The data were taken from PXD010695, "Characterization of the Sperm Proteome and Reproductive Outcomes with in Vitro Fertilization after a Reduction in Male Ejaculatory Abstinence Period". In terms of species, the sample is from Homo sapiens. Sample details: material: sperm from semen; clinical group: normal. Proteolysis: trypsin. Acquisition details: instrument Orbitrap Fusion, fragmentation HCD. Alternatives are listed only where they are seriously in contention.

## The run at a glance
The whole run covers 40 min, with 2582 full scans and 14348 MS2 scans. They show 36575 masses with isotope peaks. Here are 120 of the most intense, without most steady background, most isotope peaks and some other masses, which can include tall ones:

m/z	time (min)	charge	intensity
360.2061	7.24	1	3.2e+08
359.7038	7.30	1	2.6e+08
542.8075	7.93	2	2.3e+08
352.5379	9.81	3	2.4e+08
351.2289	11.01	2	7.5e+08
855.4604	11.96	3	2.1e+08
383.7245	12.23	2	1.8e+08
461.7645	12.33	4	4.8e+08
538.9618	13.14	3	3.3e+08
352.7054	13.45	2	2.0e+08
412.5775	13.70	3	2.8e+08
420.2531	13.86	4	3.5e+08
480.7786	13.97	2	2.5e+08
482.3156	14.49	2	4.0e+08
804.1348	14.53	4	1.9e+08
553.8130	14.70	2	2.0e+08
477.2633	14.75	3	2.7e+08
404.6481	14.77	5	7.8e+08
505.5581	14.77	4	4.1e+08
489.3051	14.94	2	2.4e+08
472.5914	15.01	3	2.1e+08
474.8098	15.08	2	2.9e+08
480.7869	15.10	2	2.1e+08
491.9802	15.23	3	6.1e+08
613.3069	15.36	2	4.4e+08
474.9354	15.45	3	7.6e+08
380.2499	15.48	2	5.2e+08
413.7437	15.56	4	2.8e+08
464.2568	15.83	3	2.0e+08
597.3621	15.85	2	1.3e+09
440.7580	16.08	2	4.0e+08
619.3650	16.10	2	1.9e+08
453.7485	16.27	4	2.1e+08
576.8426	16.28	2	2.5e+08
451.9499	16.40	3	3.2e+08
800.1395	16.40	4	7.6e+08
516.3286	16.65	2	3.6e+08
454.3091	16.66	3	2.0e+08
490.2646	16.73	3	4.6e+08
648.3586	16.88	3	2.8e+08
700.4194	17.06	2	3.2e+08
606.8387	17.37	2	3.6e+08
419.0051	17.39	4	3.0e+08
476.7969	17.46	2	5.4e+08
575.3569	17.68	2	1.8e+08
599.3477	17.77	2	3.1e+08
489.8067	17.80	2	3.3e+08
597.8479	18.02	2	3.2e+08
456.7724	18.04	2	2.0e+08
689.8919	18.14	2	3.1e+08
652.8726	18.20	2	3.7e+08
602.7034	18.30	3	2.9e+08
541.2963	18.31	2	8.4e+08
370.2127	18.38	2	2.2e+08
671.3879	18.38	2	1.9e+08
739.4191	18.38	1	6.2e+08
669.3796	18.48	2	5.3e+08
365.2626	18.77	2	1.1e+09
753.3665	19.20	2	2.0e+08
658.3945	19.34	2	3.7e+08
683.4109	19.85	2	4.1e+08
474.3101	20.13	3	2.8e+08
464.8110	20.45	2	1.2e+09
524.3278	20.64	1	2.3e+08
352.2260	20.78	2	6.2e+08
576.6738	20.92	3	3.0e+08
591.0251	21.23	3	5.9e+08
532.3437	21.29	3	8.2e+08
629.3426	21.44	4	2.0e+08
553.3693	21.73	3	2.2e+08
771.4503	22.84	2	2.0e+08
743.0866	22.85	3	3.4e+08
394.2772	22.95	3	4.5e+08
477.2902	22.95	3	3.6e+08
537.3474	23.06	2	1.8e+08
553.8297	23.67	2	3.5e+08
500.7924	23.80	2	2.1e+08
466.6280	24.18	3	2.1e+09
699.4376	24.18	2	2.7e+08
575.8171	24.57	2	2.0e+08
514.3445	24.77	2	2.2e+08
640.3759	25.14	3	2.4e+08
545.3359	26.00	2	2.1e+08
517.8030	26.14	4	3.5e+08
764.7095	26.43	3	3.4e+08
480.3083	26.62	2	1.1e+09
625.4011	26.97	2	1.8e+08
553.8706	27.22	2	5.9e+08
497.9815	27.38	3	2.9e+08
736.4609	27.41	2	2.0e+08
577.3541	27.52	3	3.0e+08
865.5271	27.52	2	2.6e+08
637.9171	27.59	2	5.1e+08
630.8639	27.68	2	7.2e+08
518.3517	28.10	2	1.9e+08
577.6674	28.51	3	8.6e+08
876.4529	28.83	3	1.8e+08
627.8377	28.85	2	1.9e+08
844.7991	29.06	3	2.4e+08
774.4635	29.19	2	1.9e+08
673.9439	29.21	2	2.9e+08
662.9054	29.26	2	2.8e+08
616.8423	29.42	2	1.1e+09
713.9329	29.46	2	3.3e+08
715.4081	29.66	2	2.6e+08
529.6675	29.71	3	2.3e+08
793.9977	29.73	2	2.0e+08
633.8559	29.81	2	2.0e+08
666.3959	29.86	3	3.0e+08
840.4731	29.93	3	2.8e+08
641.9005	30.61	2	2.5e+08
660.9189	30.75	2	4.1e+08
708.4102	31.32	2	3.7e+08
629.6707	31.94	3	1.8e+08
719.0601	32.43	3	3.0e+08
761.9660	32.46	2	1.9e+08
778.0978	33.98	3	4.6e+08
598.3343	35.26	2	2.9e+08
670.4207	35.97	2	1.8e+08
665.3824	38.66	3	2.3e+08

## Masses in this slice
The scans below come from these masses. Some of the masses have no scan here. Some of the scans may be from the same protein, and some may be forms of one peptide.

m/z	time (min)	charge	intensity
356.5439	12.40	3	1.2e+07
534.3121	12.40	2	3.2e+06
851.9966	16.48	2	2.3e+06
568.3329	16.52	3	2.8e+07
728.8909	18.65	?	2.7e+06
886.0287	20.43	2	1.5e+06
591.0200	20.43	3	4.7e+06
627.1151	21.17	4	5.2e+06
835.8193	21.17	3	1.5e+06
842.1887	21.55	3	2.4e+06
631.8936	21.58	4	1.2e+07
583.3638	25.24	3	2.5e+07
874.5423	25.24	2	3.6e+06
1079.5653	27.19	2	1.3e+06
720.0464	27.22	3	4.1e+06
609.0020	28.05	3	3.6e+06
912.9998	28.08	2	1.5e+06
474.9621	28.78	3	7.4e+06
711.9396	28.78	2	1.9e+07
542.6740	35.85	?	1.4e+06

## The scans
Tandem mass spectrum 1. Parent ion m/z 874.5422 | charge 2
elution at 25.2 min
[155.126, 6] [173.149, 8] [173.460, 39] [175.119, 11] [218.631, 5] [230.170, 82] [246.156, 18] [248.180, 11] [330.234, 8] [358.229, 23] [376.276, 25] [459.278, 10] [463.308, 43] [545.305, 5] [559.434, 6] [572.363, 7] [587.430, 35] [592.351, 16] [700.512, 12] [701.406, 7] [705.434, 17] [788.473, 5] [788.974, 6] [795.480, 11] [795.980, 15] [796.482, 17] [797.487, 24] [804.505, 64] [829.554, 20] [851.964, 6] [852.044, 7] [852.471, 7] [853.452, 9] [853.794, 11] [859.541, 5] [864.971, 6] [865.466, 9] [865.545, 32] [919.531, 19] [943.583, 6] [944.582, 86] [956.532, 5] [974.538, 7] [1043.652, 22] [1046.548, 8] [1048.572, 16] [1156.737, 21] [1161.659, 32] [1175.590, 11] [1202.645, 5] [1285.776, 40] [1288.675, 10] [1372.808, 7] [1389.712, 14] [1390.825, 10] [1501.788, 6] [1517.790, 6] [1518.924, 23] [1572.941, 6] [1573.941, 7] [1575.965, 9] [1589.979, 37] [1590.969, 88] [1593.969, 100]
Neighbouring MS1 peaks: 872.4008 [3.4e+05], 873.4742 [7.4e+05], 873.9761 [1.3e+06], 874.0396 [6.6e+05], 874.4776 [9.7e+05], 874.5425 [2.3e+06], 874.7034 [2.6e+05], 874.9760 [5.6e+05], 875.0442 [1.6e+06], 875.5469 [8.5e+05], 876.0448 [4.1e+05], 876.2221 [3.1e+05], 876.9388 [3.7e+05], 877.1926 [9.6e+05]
Assignment: (+229.16)-K(+229.16)LEDVLESK(+229.16)
ID confidence: 99%
Source protein: Dynein regulatory complex subunit 4 (GAS8, O95995)
Annotated peaks:
- 944.582: b4
- 230.170: intact tag
- 804.505: y5
- 463.308: y2
- 1285.776: b7
- 587.430: b1
- 1161.659: y8
- 865.545: parent-H2O++
- 376.276: y1
- 1043.652: b5
- 1156.737: b6
- 829.554: b3
- 919.531: y6
- 705.434: y4
- 592.351: y3
- 1048.572: y7
- 700.512: b2
- 1372.808: b8
- 559.434: a1

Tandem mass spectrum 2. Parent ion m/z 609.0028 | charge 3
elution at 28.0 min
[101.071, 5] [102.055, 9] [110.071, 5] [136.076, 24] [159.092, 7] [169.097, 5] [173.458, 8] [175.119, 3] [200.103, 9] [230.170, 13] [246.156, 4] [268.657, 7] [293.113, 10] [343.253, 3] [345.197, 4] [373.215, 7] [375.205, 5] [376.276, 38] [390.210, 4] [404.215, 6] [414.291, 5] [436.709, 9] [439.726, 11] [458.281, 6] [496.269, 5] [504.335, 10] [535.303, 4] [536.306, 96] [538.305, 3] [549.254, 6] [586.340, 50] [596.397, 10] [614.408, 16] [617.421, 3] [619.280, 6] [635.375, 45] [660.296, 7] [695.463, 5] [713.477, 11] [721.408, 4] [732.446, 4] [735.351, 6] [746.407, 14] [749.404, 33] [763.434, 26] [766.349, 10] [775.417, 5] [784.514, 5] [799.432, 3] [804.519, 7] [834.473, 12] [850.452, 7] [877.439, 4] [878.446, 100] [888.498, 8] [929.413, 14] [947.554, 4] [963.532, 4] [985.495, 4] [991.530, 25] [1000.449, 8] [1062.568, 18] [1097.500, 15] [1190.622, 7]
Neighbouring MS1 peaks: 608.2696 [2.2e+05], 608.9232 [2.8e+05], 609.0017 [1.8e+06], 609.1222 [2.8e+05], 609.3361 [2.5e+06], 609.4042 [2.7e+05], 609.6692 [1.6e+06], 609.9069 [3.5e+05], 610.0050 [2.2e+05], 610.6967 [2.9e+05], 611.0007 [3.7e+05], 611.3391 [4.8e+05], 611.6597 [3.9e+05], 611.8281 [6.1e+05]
Assignment: (+229.16)-DLQYELAQVC(+57.02)K(+229.16)
ID confidence: 99%
Source protein: Dynein regulatory complex subunit 4 (GAS8, O95995)
Annotated peaks:
- 878.446: b5
- 536.306: y2
- 586.340: b3
- 635.375: y3
- 376.276: y1
- 749.404: b4
- 763.434: y4
- 991.530: b6
- 136.076: imm(Y)
- 1062.568: b7
- 746.407: y4-NH3
- 230.170: intact tag
- 834.473: y5
- 293.113: internal-YE
- 102.055: imm(E)
- 200.103: internal-AQ
- 850.452: a5
- 1190.622: b8
- 268.657: y2++
- 458.281: b2
- 101.071: imm(Q)
- 345.197: b1
- 947.554: y6
- 721.408: a4
- 963.532: a6

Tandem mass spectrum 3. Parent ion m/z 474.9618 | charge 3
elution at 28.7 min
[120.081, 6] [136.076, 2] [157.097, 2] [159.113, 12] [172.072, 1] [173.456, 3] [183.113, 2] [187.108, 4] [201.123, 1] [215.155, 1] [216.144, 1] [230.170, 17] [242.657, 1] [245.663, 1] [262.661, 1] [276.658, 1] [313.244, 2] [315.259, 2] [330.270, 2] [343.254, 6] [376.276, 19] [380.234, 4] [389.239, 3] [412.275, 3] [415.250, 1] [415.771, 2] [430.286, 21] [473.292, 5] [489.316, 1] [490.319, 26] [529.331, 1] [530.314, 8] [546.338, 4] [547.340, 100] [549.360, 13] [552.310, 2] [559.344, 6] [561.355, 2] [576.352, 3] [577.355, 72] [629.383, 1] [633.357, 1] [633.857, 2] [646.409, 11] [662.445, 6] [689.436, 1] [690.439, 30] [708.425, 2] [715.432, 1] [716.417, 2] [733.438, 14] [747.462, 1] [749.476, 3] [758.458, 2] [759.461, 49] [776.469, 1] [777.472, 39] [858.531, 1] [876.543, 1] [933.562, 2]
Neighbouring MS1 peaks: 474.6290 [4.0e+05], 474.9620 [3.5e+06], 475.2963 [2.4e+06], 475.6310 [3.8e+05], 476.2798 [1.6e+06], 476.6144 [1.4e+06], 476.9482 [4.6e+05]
Assignment: (+229.16)-LSFISVGNK(+229.16)
ID confidence: 99%
Source protein: Unconventional myosin-VI (MYO6, Q9UM54)
Annotated peaks:
- 547.340: y3
- 577.355: b3
- 759.461: b5-H2O
- 777.472: b5
- 690.439: b4
- 490.319: y2
- 430.286: b2
- 376.276: y1
- 230.170: intact tag
- 733.438: y5
- 549.360: a3
- 159.113: internal-SV-CO
- 646.409: y4
- 530.314: y3-NH3
- 343.254: b1
- 559.344: b3-H2O
- 120.081: imm(F)
- 662.445: a4
- 473.292: y2-NH3
- 187.108: internal-SV
- 749.476: a5
- 412.275: b2-H2O
- 183.113: internal-IS-H2O
- 315.259: a1
- 933.562: b7
- 716.417: y5-NH3
- 157.097: internal-VG
- 529.331: y3-H2O
- 715.432: y5-H2O
- 172.072: internal-GN
- 415.250: y6-NH3++
- 245.663: y2++
- 201.123: internal-IS
- 876.543: b6
- 858.531: b6-H2O
- 629.383: y4-NH3

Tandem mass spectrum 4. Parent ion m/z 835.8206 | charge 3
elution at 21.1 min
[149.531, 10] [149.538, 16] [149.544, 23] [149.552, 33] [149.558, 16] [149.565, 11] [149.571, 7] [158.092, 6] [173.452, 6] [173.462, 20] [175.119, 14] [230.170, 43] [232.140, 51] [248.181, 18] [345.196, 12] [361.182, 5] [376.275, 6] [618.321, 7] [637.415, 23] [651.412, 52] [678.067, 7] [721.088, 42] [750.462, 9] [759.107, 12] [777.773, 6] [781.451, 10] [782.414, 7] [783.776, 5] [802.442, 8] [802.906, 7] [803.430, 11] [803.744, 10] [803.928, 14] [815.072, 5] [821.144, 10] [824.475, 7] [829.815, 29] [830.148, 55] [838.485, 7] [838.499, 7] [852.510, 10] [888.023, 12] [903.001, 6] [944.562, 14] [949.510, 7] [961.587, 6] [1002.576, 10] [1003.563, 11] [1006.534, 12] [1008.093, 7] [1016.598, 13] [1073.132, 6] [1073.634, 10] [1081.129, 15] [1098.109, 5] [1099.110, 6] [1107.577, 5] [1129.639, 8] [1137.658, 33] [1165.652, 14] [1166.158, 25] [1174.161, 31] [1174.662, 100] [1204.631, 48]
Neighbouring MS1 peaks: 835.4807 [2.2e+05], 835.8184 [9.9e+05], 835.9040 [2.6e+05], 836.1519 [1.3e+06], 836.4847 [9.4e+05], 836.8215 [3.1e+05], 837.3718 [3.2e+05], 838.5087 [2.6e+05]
Assignment: (+229.16)-DK(+229.16)QNK(+229.16)PTGFALGSIEGR
ID confidence: 99%
Source protein: mRNA export factor RAE1 (RAE1, P78406)
Annotated peaks:
- 830.148: parent-NH3+++
- 651.412: b5++
- 232.140: y2
- 1204.631: y12
- 230.170: intact tag
- 721.088: y16+++
- 1137.658: b15++
- 829.815: parent-H2O+++
- 1166.158: b16++
- 1081.129: y16++
- 175.119: y1
- 944.562: b4
- 1016.598: b13++
- 1006.534: y10
- 888.023: b10++
- 345.196: b1
- 852.510: b9++
- 1073.634: b14++ 13C
- 781.451: y13++
- 750.462: b7++
- 802.442: y8
- 1008.093: b13-NH3++
- 949.510: y9
- 618.321: y6
- 1073.132: b14++
- 158.092: y1-NH3
- 1107.577: y11
- 361.182: y3

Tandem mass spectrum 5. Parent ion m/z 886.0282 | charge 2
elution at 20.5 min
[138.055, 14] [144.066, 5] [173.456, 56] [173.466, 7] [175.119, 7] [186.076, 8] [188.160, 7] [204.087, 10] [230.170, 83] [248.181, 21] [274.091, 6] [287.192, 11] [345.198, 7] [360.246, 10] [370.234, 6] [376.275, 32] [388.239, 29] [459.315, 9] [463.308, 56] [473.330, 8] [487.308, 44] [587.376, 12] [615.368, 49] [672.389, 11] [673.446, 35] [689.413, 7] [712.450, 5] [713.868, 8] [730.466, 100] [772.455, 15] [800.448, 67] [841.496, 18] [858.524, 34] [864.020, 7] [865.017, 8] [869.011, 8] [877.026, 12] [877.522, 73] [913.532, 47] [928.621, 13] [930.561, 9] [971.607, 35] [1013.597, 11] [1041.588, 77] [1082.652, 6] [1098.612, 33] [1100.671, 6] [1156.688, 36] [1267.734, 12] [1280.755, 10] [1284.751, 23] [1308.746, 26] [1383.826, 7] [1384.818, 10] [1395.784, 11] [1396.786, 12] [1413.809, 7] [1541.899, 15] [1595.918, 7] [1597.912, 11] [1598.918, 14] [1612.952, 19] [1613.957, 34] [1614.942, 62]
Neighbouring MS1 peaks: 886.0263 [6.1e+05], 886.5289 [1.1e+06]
Assignment: (+229.16)-GTVQGQLQGPISK(+229.16)
ID confidence: 99%
Source protein: Acylphosphatase-1 (ACYP1, P07311)
Annotated peaks:
- 730.466: y5
- 230.170: intact tag
- 1041.588: b8
- 877.522: parent-NH3++
- 800.448: b6
- 463.308: y2
- 615.368: b4
- 913.532: b7
- 487.308: b3
- 1156.688: y9
- 673.446: y4
- 971.607: y7
- 858.524: y6
- 1098.612: b9
- 376.275: y1
- 388.239: b2
- 1308.746: b11
- 1284.751: y10
- 841.496: y6-NH3
- 772.455: a6
- 587.376: a4
- 1396.786: b12 13C
- 877.026: parent-H2O++
- 287.192: b1
- 1013.597: a8
- 1395.784: b12
- 672.389: b5
- 1280.755: a11
- 360.246: a2
- 1384.818: y11 13C
- 459.315: a3
- 1383.826: y11
- 1082.652: y8-NH3
- 712.450: y5-H2O

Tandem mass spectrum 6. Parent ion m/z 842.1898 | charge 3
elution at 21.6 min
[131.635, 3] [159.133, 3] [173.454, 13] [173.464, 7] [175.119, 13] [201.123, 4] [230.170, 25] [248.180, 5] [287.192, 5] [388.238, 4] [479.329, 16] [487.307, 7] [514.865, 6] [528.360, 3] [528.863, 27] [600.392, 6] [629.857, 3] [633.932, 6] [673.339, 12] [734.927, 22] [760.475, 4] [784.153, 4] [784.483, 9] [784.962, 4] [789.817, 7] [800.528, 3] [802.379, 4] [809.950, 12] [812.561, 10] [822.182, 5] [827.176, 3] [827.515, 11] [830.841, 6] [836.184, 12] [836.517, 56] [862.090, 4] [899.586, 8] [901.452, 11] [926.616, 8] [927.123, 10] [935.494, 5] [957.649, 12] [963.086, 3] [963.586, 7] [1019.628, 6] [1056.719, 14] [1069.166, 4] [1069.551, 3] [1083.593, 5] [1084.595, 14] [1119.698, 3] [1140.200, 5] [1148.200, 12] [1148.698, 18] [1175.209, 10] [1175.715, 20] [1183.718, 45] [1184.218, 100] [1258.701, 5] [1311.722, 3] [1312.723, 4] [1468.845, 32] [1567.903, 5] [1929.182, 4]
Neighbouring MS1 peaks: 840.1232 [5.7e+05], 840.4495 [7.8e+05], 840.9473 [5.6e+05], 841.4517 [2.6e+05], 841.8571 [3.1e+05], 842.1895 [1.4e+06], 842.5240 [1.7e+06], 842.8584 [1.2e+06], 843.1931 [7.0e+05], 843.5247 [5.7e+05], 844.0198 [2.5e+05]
Assignment: (+229.16)-GTVIK(+229.16)VPLK(+229.16)VEQANNAR
ID confidence: 99%
Source protein: Unconventional myosin-VI (MYO6, Q9UM54)
Annotated peaks:
- 836.517: parent-NH3+++
- 1468.845: y11
- 528.863: b6++
- 230.170: intact tag
- 734.927: y11++
- 1175.715: b16++
- 479.329: b5++
- 1056.719: b6
- 175.119: y1
- 836.184: parent-H2O+++
- 957.649: b5
- 673.339: y6
- 901.452: y8
- 812.561: b9++
- 927.123: b11++ 13C
- 926.616: b11++
- 487.307: b3
- 963.586: y13++ 13C
- 633.932: b8++
- 1019.628: y14++
- 600.392: b4
- 287.192: b1
- 1140.200: b15++
- 1567.903: y12
- 1258.701: y9
- 388.238: b2
- 862.090: b10++
- 802.379: y7
- 201.123: internal-TV
- 1069.166: y15++
- 963.086: y13++
- 629.857: y9++
- 1119.698: y16++

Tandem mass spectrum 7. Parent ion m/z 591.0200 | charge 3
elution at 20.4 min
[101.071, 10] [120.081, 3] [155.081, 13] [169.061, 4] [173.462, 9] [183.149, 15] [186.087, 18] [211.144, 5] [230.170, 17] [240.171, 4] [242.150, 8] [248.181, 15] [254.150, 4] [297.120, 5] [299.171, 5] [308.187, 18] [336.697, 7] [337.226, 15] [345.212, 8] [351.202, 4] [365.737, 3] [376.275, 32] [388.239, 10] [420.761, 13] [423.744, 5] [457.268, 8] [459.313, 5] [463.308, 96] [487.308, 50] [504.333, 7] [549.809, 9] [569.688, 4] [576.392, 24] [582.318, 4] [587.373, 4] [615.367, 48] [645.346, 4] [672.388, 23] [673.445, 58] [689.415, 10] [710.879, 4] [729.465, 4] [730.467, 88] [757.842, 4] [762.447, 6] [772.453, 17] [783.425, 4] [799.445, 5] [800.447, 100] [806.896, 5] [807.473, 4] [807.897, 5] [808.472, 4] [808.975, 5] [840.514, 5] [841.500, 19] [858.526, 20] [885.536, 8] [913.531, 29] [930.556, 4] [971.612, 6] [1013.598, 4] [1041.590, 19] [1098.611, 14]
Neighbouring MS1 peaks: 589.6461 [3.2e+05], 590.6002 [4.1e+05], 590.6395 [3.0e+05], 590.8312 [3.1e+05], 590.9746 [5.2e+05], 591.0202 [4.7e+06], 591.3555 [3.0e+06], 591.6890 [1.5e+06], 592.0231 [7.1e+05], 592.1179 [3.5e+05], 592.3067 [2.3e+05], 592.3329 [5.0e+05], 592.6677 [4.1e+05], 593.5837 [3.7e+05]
The same neutral mass as scan 5, at another charge and at about the same time. Recurring here: that scan's b8, b9, y1, y2, y4, y5, y6 and y7.
Assignment: (+229.16)-GTVQGQLQGPISK(+229.16)
ID confidence: 99%
Source protein: Acylphosphatase-1 (ACYP1, P07311)
Annotated peaks:
- 800.447: b6
- 463.308: y2
- 730.467: y5
- 673.445: y4
- 487.308: b3
- 615.367: b4
- 376.275: y1
- 913.531: b7
- 576.392: y3
- 672.388: b5
- 858.526: y6
- 841.500: y6-NH3
- 1041.590: b8
- 186.087: internal-QG
- 230.170: intact tag
- 772.453: a6
- 337.226: y4++
- 183.149: internal-PI-CO
- 1098.611: b9
- 420.761: y6-H2O++
- 155.081: internal-GP
- 101.071: imm(Q)
- 388.239: b2
- 242.150: internal-QL
- 885.536: a7
- 971.612: y7
- 299.171: internal-GQL
- 459.313: a3
- 840.514: y6-H2O
- 211.144: internal-PI
- 587.373: a4
- 783.425: b6-NH3
- 1013.598: a8
- 365.737: y5++

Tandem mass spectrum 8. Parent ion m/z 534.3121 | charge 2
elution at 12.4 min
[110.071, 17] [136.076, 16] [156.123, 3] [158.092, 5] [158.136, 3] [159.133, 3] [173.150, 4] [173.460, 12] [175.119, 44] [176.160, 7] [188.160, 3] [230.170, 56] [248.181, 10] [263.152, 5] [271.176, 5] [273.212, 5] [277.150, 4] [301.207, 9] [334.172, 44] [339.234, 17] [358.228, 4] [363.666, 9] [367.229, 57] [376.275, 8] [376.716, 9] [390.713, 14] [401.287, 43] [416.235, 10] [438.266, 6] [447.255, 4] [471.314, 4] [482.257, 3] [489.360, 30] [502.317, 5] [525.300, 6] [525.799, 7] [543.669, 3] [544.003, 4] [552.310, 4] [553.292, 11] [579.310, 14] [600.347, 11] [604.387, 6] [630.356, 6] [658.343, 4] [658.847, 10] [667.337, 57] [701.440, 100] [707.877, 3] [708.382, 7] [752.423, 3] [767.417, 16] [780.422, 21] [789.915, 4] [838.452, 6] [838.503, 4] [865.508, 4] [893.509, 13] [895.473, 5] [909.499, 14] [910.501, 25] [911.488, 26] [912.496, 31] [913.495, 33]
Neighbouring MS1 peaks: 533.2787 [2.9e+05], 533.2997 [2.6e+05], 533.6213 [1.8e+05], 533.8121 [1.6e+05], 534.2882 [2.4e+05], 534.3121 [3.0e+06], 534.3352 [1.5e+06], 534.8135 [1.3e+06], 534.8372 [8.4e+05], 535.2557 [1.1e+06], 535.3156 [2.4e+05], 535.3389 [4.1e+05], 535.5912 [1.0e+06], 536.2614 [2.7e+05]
Assignment: (+229.16)-AHNDLLR
ID confidence: 99%
Source protein: Dynein regulatory complex subunit 4 (GAS8, O95995)
Annotated peaks:
- 667.337: b4
- 230.170: intact tag
- 175.119: y1
- 334.172: b4++
- 401.287: y3
- 780.422: b5
- 110.071: imm(H)
- 767.417: y6
- 390.713: b5++
- 893.509: b6
- 301.207: b1
- 525.799: parent-NH3++
- 438.266: b2
- 630.356: y5
- 271.176: y2-NH3
- 273.212: a1
- 158.092: y1-NH3
- 552.310: b3
- 447.255: b6++
- 865.508: a6
- 752.423: a5

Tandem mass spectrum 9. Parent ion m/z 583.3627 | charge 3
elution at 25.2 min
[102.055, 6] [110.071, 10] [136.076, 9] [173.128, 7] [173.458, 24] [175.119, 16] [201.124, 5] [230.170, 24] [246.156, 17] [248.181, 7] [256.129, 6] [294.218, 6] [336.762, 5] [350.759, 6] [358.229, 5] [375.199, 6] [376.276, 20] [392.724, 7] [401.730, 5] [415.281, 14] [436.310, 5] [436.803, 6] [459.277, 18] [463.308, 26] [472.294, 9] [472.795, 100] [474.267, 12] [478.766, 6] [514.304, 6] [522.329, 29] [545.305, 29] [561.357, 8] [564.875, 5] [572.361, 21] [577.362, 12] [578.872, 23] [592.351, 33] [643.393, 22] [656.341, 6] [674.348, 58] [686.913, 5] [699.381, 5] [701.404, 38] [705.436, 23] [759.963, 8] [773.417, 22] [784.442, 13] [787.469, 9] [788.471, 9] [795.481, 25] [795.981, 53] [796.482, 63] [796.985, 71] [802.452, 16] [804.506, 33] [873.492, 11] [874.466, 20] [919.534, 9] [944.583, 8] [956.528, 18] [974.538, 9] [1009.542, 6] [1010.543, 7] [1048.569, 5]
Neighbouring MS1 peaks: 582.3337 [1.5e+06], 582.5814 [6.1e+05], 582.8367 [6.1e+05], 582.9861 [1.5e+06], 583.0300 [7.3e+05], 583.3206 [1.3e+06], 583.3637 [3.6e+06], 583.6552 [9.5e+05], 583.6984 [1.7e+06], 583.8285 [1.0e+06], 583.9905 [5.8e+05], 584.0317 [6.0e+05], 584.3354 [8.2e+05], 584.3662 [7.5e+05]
The same neutral mass as scan 1, in a different charge state and at about the same time. Shared peaks include that scan's b4, y1, y2, y3, y4, y5, y6 and y7.
Assignment: (+229.16)-K(+229.16)LEDVLESK(+229.16)
ID confidence: 99%
Source protein: Dynein regulatory complex subunit 4 (GAS8, O95995)
Annotated peaks:
- 472.795: b4++
- 804.506: y5
- 592.351: y3
- 522.329: b5++
- 463.308: y2
- 230.170: intact tag
- 578.872: b6++
- 705.436: y4
- 643.393: b7++
- 376.276: y1
- 415.281: b3++
- 577.362: parent-H2O+++
- 919.534: y6
- 944.583: b4
- 294.218: b1++
- 102.055: imm(E)
- 350.759: b2++
- 1048.569: y7
- 686.913: b8++

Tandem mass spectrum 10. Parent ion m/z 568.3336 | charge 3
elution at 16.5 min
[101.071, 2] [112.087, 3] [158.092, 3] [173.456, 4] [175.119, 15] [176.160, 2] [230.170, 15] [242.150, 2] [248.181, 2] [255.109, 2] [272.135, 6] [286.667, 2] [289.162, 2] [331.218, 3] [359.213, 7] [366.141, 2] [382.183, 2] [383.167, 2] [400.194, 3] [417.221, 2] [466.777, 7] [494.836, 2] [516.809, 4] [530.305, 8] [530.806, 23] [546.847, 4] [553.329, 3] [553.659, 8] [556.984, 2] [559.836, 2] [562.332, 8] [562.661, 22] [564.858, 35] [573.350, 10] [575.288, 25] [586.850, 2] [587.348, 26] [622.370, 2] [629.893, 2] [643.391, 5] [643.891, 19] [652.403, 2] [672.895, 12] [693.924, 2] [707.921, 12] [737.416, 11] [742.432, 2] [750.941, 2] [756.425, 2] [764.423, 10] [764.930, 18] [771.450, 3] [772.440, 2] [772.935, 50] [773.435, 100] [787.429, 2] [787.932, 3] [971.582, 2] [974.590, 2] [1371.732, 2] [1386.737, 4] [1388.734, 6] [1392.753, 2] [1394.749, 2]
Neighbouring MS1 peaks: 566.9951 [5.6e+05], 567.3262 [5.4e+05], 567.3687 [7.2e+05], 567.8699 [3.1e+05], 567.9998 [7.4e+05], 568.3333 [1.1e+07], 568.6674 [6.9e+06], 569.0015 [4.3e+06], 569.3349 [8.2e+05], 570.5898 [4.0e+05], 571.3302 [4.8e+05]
Assignment: (+229.16)-ETDK(+229.16)QILQNR
ID confidence: 99%
Source protein: Unconventional myosin-VI (MYO6, Q9UM54)
Annotated peaks:
- 564.858: y7++
- 587.348: b6++
- 575.288: b3
- 530.806: b5++
- 562.661: parent-NH3+++
- 643.891: b7++
- 230.170: intact tag
- 175.119: y1
- 707.921: b8++
- 672.895: y9++
- 530.305: y4
- 562.332: parent-H2O+++
- 466.777: b4++
- 359.213: b1
- 272.135: y2-NH3
- 643.391: y5
- 112.087: imm(R-NH3)
- 771.450: y6
- 400.194: y3-NH3
- 158.092: y1-NH3
- 331.218: a1
- 622.370: y8++
- 417.221: y3
- 242.150: internal-QI
- 101.071: imm(Q)
- 289.162: y2
- 756.425: b9-NH3++

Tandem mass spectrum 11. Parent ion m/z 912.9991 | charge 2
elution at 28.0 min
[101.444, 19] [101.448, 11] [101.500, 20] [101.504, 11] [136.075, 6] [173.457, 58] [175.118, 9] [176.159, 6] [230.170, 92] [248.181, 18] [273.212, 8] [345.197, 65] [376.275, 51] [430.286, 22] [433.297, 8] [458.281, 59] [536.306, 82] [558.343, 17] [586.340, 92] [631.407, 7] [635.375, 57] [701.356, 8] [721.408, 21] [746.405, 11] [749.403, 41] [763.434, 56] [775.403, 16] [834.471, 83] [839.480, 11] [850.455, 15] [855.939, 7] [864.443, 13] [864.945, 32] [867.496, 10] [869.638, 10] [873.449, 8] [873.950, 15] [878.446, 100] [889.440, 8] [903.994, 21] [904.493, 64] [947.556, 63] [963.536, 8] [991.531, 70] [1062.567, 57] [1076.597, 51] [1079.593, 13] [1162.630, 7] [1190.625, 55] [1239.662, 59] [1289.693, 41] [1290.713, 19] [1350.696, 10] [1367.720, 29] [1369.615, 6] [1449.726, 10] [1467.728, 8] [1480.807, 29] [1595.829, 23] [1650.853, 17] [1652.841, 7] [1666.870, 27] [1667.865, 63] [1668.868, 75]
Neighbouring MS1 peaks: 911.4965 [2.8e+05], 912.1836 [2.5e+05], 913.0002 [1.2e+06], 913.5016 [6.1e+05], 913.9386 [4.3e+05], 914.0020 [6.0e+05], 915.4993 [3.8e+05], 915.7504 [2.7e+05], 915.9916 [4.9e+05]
The same neutral mass as scan 2, at another charge and at about the same time. Shared peaks include scan 2's b7, b8, y1, y2, y3, y4, y5 and y6.
Assignment: (+229.16)-DLQYELAQVC(+57.02)K(+229.16)
ID confidence: 99%
Source protein: Dynein regulatory complex subunit 4 (GAS8, O95995)
Annotated peaks:
- 878.446: b5
- 230.170: intact tag
- 586.340: b3
- 834.471: y5
- 536.306: y2
- 991.531: b6
- 345.197: b1
- 904.493: parent-NH3++
- 947.556: y6
- 458.281: b2
- 1239.662: y8
- 1062.567: b7
- 635.375: y3
- 763.434: y4
- 1190.625: b8
- 1076.597: y7
- 376.275: y1
- 1289.693: b9
- 749.403: b4
- 1480.807: y10
- 1367.720: y9
- 430.286: a2
- 721.408: a4
- 903.994: parent-H2O++
- 558.343: a3
- 850.455: a5
- 746.405: y4-NH3
- 1449.726: b10
- 1350.696: y9-NH3
- 963.536: a6
- 1162.630: a8
- 136.075: imm(Y)

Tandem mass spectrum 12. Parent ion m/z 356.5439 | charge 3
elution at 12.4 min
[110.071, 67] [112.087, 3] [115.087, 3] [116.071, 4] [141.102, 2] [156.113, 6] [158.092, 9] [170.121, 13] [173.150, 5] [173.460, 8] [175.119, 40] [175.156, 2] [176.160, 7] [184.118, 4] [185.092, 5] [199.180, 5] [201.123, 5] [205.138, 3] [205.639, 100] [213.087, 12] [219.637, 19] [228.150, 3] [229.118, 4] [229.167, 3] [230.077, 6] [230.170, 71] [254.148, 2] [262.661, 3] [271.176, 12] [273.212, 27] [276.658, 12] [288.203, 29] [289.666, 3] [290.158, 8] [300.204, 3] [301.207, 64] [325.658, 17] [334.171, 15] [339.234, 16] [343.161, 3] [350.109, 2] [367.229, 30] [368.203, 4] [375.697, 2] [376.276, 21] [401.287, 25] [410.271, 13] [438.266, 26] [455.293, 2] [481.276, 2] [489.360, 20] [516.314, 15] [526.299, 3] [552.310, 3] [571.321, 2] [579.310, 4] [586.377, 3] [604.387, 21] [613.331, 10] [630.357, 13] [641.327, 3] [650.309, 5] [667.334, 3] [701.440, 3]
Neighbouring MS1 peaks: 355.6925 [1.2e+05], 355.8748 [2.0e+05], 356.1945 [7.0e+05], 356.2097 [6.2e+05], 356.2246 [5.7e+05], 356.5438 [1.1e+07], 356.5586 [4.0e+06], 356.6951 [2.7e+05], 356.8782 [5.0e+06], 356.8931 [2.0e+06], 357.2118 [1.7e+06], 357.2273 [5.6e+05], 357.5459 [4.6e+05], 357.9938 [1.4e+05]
The same neutral mass as scan 8, in a different charge state and at about the same time. The peaks in common include scan 8's b1, b2, b3, b4, b4++, y1, y3 and y5.
Assignment: (+229.16)-AHNDLLR
ID confidence: 99%
Source protein: Dynein regulatory complex subunit 4 (GAS8, O95995)
Annotated peaks:
- 230.170: intact tag
- 110.071: imm(H)
- 301.207: b1
- 175.119: y1
- 288.203: y2
- 273.212: a1
- 438.266: b2
- 401.287: y3
- 219.637: b2++
- 325.658: b4-NH3++
- 516.314: y4
- 334.171: b4++
- 630.357: y5
- 410.271: a2
- 271.176: y2-NH3
- 276.658: b3++
- 613.331: y5-NH3
- 158.092: y1-NH3
- 230.077: internal-ND
- 650.309: b4-NH3
- 201.123: internal-DL-CO
- 229.118: internal-DL
- 112.087: imm(R-NH3)
- 343.161: internal-NDL
- 667.334: b4
- 552.310: b3
- 375.697: y6-NH3++

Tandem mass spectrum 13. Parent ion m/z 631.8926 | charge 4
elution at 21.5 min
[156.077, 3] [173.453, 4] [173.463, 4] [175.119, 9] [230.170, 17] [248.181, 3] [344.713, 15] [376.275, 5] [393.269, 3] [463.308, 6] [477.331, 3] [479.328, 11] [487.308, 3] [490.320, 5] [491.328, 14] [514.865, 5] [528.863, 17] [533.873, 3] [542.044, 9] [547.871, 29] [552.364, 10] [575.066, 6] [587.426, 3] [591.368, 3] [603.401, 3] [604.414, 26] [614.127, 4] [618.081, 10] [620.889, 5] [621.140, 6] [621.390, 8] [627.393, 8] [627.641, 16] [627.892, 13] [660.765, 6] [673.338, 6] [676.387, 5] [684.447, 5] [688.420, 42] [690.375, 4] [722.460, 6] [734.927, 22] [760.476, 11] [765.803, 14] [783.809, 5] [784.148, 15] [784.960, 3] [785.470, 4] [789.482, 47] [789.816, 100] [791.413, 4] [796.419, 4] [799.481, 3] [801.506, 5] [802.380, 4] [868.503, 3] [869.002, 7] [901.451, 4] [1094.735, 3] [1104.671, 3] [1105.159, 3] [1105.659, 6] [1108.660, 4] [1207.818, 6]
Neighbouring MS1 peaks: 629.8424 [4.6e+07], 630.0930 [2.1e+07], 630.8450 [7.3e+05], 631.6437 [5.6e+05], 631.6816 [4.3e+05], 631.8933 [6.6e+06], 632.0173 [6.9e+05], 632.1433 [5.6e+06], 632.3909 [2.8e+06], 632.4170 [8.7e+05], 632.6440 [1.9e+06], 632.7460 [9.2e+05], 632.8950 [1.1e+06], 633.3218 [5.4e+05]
Same neutral mass as scan 6, at another charge and at about the same time. Shared peaks include scan 6's b3, b5++, b6++, y1, y6, y7, y8 and y11++.
Assignment: (+229.16)-GTVIK(+229.16)VPLK(+229.16)VEQANNAR
ID confidence: 99%
Source protein: Unconventional myosin-VI (MYO6, Q9UM54)
Annotated peaks:
- 734.927: y11++
- 230.170: intact tag
- 528.863: b6++
- 627.641: parent-NH3++++
- 784.148: b16+++
- 627.892: parent-NH3++++ 13C
- 760.476: b15+++
- 479.328: b5++
- 618.081: b11+++
- 175.119: y1
- 542.044: b9+++
- 627.393: parent-H2O++++
- 575.066: b10+++
- 722.460: b14+++
- 660.765: b12+++
- 673.338: y6
- 684.447: b13+++
- 802.380: y7
- 901.451: y8
- 487.308: b3
Further peaks fit a co-eluting peptide: (+229.16)-K(+229.16)PTPVLLPQSK(+229.16), 3+, precursor 632.42. Ions: y1 376.275, y2 463.308, y3 591.368, y4 688.420, y5 801.506, b6 1094.735, b7 1207.818

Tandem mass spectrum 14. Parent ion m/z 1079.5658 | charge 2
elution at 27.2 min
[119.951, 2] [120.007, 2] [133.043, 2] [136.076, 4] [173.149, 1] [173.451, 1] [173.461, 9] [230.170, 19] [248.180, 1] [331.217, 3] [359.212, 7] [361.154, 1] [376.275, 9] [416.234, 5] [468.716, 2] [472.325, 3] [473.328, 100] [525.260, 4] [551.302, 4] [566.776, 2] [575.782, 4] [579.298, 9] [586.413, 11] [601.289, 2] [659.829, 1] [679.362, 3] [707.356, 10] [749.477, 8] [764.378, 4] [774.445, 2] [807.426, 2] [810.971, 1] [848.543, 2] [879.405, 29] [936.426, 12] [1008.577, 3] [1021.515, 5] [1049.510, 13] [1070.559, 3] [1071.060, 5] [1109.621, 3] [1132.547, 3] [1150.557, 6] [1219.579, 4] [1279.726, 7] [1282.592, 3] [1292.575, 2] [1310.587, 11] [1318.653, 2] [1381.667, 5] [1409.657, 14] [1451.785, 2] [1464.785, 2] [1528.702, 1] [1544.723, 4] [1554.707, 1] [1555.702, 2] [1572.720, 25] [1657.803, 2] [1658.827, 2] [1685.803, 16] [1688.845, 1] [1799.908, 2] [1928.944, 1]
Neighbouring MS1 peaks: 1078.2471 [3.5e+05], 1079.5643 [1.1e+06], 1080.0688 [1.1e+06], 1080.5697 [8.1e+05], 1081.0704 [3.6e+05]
Assignment: (+229.16)-EGYQGDGLTC(+57.02)VYIPK(+229.16)
ID confidence: 99%
Source protein: Nephronectin (NPNT, Q6UXI9)
Annotated peaks:
- 473.328: y2
- 879.405: b6
- 1572.720: b12
- 230.170: intact tag
- 1685.803: b13
- 1409.657: b11
- 1049.510: b8
- 936.426: b7
- 586.413: y3
- 1310.587: b10
- 707.356: b4
- 376.275: y1
- 579.298: b3
- 749.477: y4
- 359.212: b1
- 1279.726: y9
- 1150.557: b9
- 1071.060: parent-NH3++
- 416.234: b2
- 1021.515: a8
- 1381.667: a11
- 764.378: b5
- 1544.723: a12
- 551.302: a3
- 136.076: imm(Y)
- 1109.621: y7
- 679.362: a4
- 1070.559: parent-H2O++
- 1282.592: a10
- 1008.577: y6
- 1132.547: b9-H2O
- 331.217: a1
- 1657.803: a13
- 1451.785: y11
- 1292.575: b10-H2O
- 133.043: imm(C(cam))
- 1555.702: b12-NH3
- 848.543: y5
- 1799.908: y14
- 361.154: internal-TC(+57.02)V
- 1554.707: b12-H2O

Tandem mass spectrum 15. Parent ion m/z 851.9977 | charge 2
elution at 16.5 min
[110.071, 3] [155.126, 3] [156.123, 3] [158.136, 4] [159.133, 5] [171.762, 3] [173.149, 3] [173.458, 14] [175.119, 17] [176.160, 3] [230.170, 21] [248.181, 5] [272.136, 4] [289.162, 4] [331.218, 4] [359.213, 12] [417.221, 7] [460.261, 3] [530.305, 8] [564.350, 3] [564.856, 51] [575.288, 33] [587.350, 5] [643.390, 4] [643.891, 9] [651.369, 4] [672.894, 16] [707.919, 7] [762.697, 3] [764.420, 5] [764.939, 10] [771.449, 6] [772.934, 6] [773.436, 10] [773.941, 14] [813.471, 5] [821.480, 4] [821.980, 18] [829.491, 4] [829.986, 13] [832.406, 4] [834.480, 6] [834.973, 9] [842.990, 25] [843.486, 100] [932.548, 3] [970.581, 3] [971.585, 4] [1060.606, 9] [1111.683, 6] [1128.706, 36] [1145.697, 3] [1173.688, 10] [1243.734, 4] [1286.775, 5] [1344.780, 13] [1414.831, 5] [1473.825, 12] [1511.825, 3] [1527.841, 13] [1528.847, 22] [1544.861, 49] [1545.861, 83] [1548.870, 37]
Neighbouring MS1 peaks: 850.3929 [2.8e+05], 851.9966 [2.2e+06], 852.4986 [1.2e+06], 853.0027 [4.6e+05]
The same neutral mass as scan 10, at another charge and at about the same time. The peaks in common include that scan's y1, y2, y3, y4, y5, y6, y7++ and y9++.
Assignment: (+229.16)-ETDK(+229.16)QILQNR
ID confidence: 99%
Source protein: Unconventional myosin-VI (MYO6, Q9UM54)
Annotated peaks:
- 843.486: parent-NH3++
- 564.856: y7++
- 1128.706: y7
- 575.288: b3
- 842.990: parent-H2O++
- 230.170: intact tag
- 175.119: y1
- 672.894: y9++
- 1344.780: y9
- 359.213: b1
- 764.939: b9++
- 1173.688: b6
- 1060.606: b5
- 643.891: b7++
- 530.305: y4
- 707.919: b8++
- 417.221: y3
- 771.449: y6
- 1111.683: y7-NH3
- 1286.775: b7
- 587.350: b6++
- 1414.831: b8
- 331.218: a1
- 643.390: y5
- 1243.734: y8
- 289.162: y2
- 272.136: y2-NH3
- 932.548: b4
- 460.261: b2
- 1145.697: a6

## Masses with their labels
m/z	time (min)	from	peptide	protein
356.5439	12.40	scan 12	(+229.16)-AHNDLLR	GAS8
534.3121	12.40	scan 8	(+229.16)-AHNDLLR	GAS8
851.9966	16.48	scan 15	(+229.16)-ETDK(+229.16)QILQNR	MYO6
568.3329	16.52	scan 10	(+229.16)-ETDK(+229.16)QILQNR	MYO6
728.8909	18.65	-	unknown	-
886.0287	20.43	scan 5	(+229.16)-GTVQGQLQGPISK(+229.16)	ACYP1
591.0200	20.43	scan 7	(+229.16)-GTVQGQLQGPISK(+229.16)	ACYP1
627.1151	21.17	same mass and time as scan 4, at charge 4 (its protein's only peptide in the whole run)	(+229.16)-DK(+229.16)QNK(+229.16)PTGFALGSIEGR	RAE1 (rests on one peptide)
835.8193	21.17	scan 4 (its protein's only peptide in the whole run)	(+229.16)-DK(+229.16)QNK(+229.16)PTGFALGSIEGR	RAE1 (rests on one peptide)
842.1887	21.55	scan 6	(+229.16)-GTVIK(+229.16)VPLK(+229.16)VEQANNAR	MYO6
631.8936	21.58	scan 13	(+229.16)-GTVIK(+229.16)VPLK(+229.16)VEQANNAR	MYO6
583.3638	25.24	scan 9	(+229.16)-K(+229.16)LEDVLESK(+229.16)	GAS8
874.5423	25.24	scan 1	(+229.16)-K(+229.16)LEDVLESK(+229.16)	GAS8
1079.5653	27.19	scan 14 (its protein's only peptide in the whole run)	(+229.16)-EGYQGDGLTC(+57.02)VYIPK(+229.16)	NPNT (rests on one peptide)
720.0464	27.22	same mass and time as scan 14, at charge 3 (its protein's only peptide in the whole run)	(+229.16)-EGYQGDGLTC(+57.02)VYIPK(+229.16)	NPNT (rests on one peptide)
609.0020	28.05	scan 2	(+229.16)-DLQYELAQVC(+57.02)K(+229.16)	GAS8
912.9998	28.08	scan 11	(+229.16)-DLQYELAQVC(+57.02)K(+229.16)	GAS8
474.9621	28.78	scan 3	(+229.16)-LSFISVGNK(+229.16)	MYO6
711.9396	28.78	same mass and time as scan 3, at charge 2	(+229.16)-LSFISVGNK(+229.16)	MYO6
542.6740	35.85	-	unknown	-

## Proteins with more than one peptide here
- Scans 1, 2, 8, 9, 11 and 12: 3 peptides of Dynein regulatory complex subunit 4 (GAS8, O95995). These scans cover residues 405-413 and 419-436 of its 478 residues.
- Scans 3, 6, 10, 13 and 15: 3 peptides of Unconventional myosin-VI (MYO6, Q9UM54). These scans cover residues 286-295, 404-420 and 638-646 of its 1294 residues.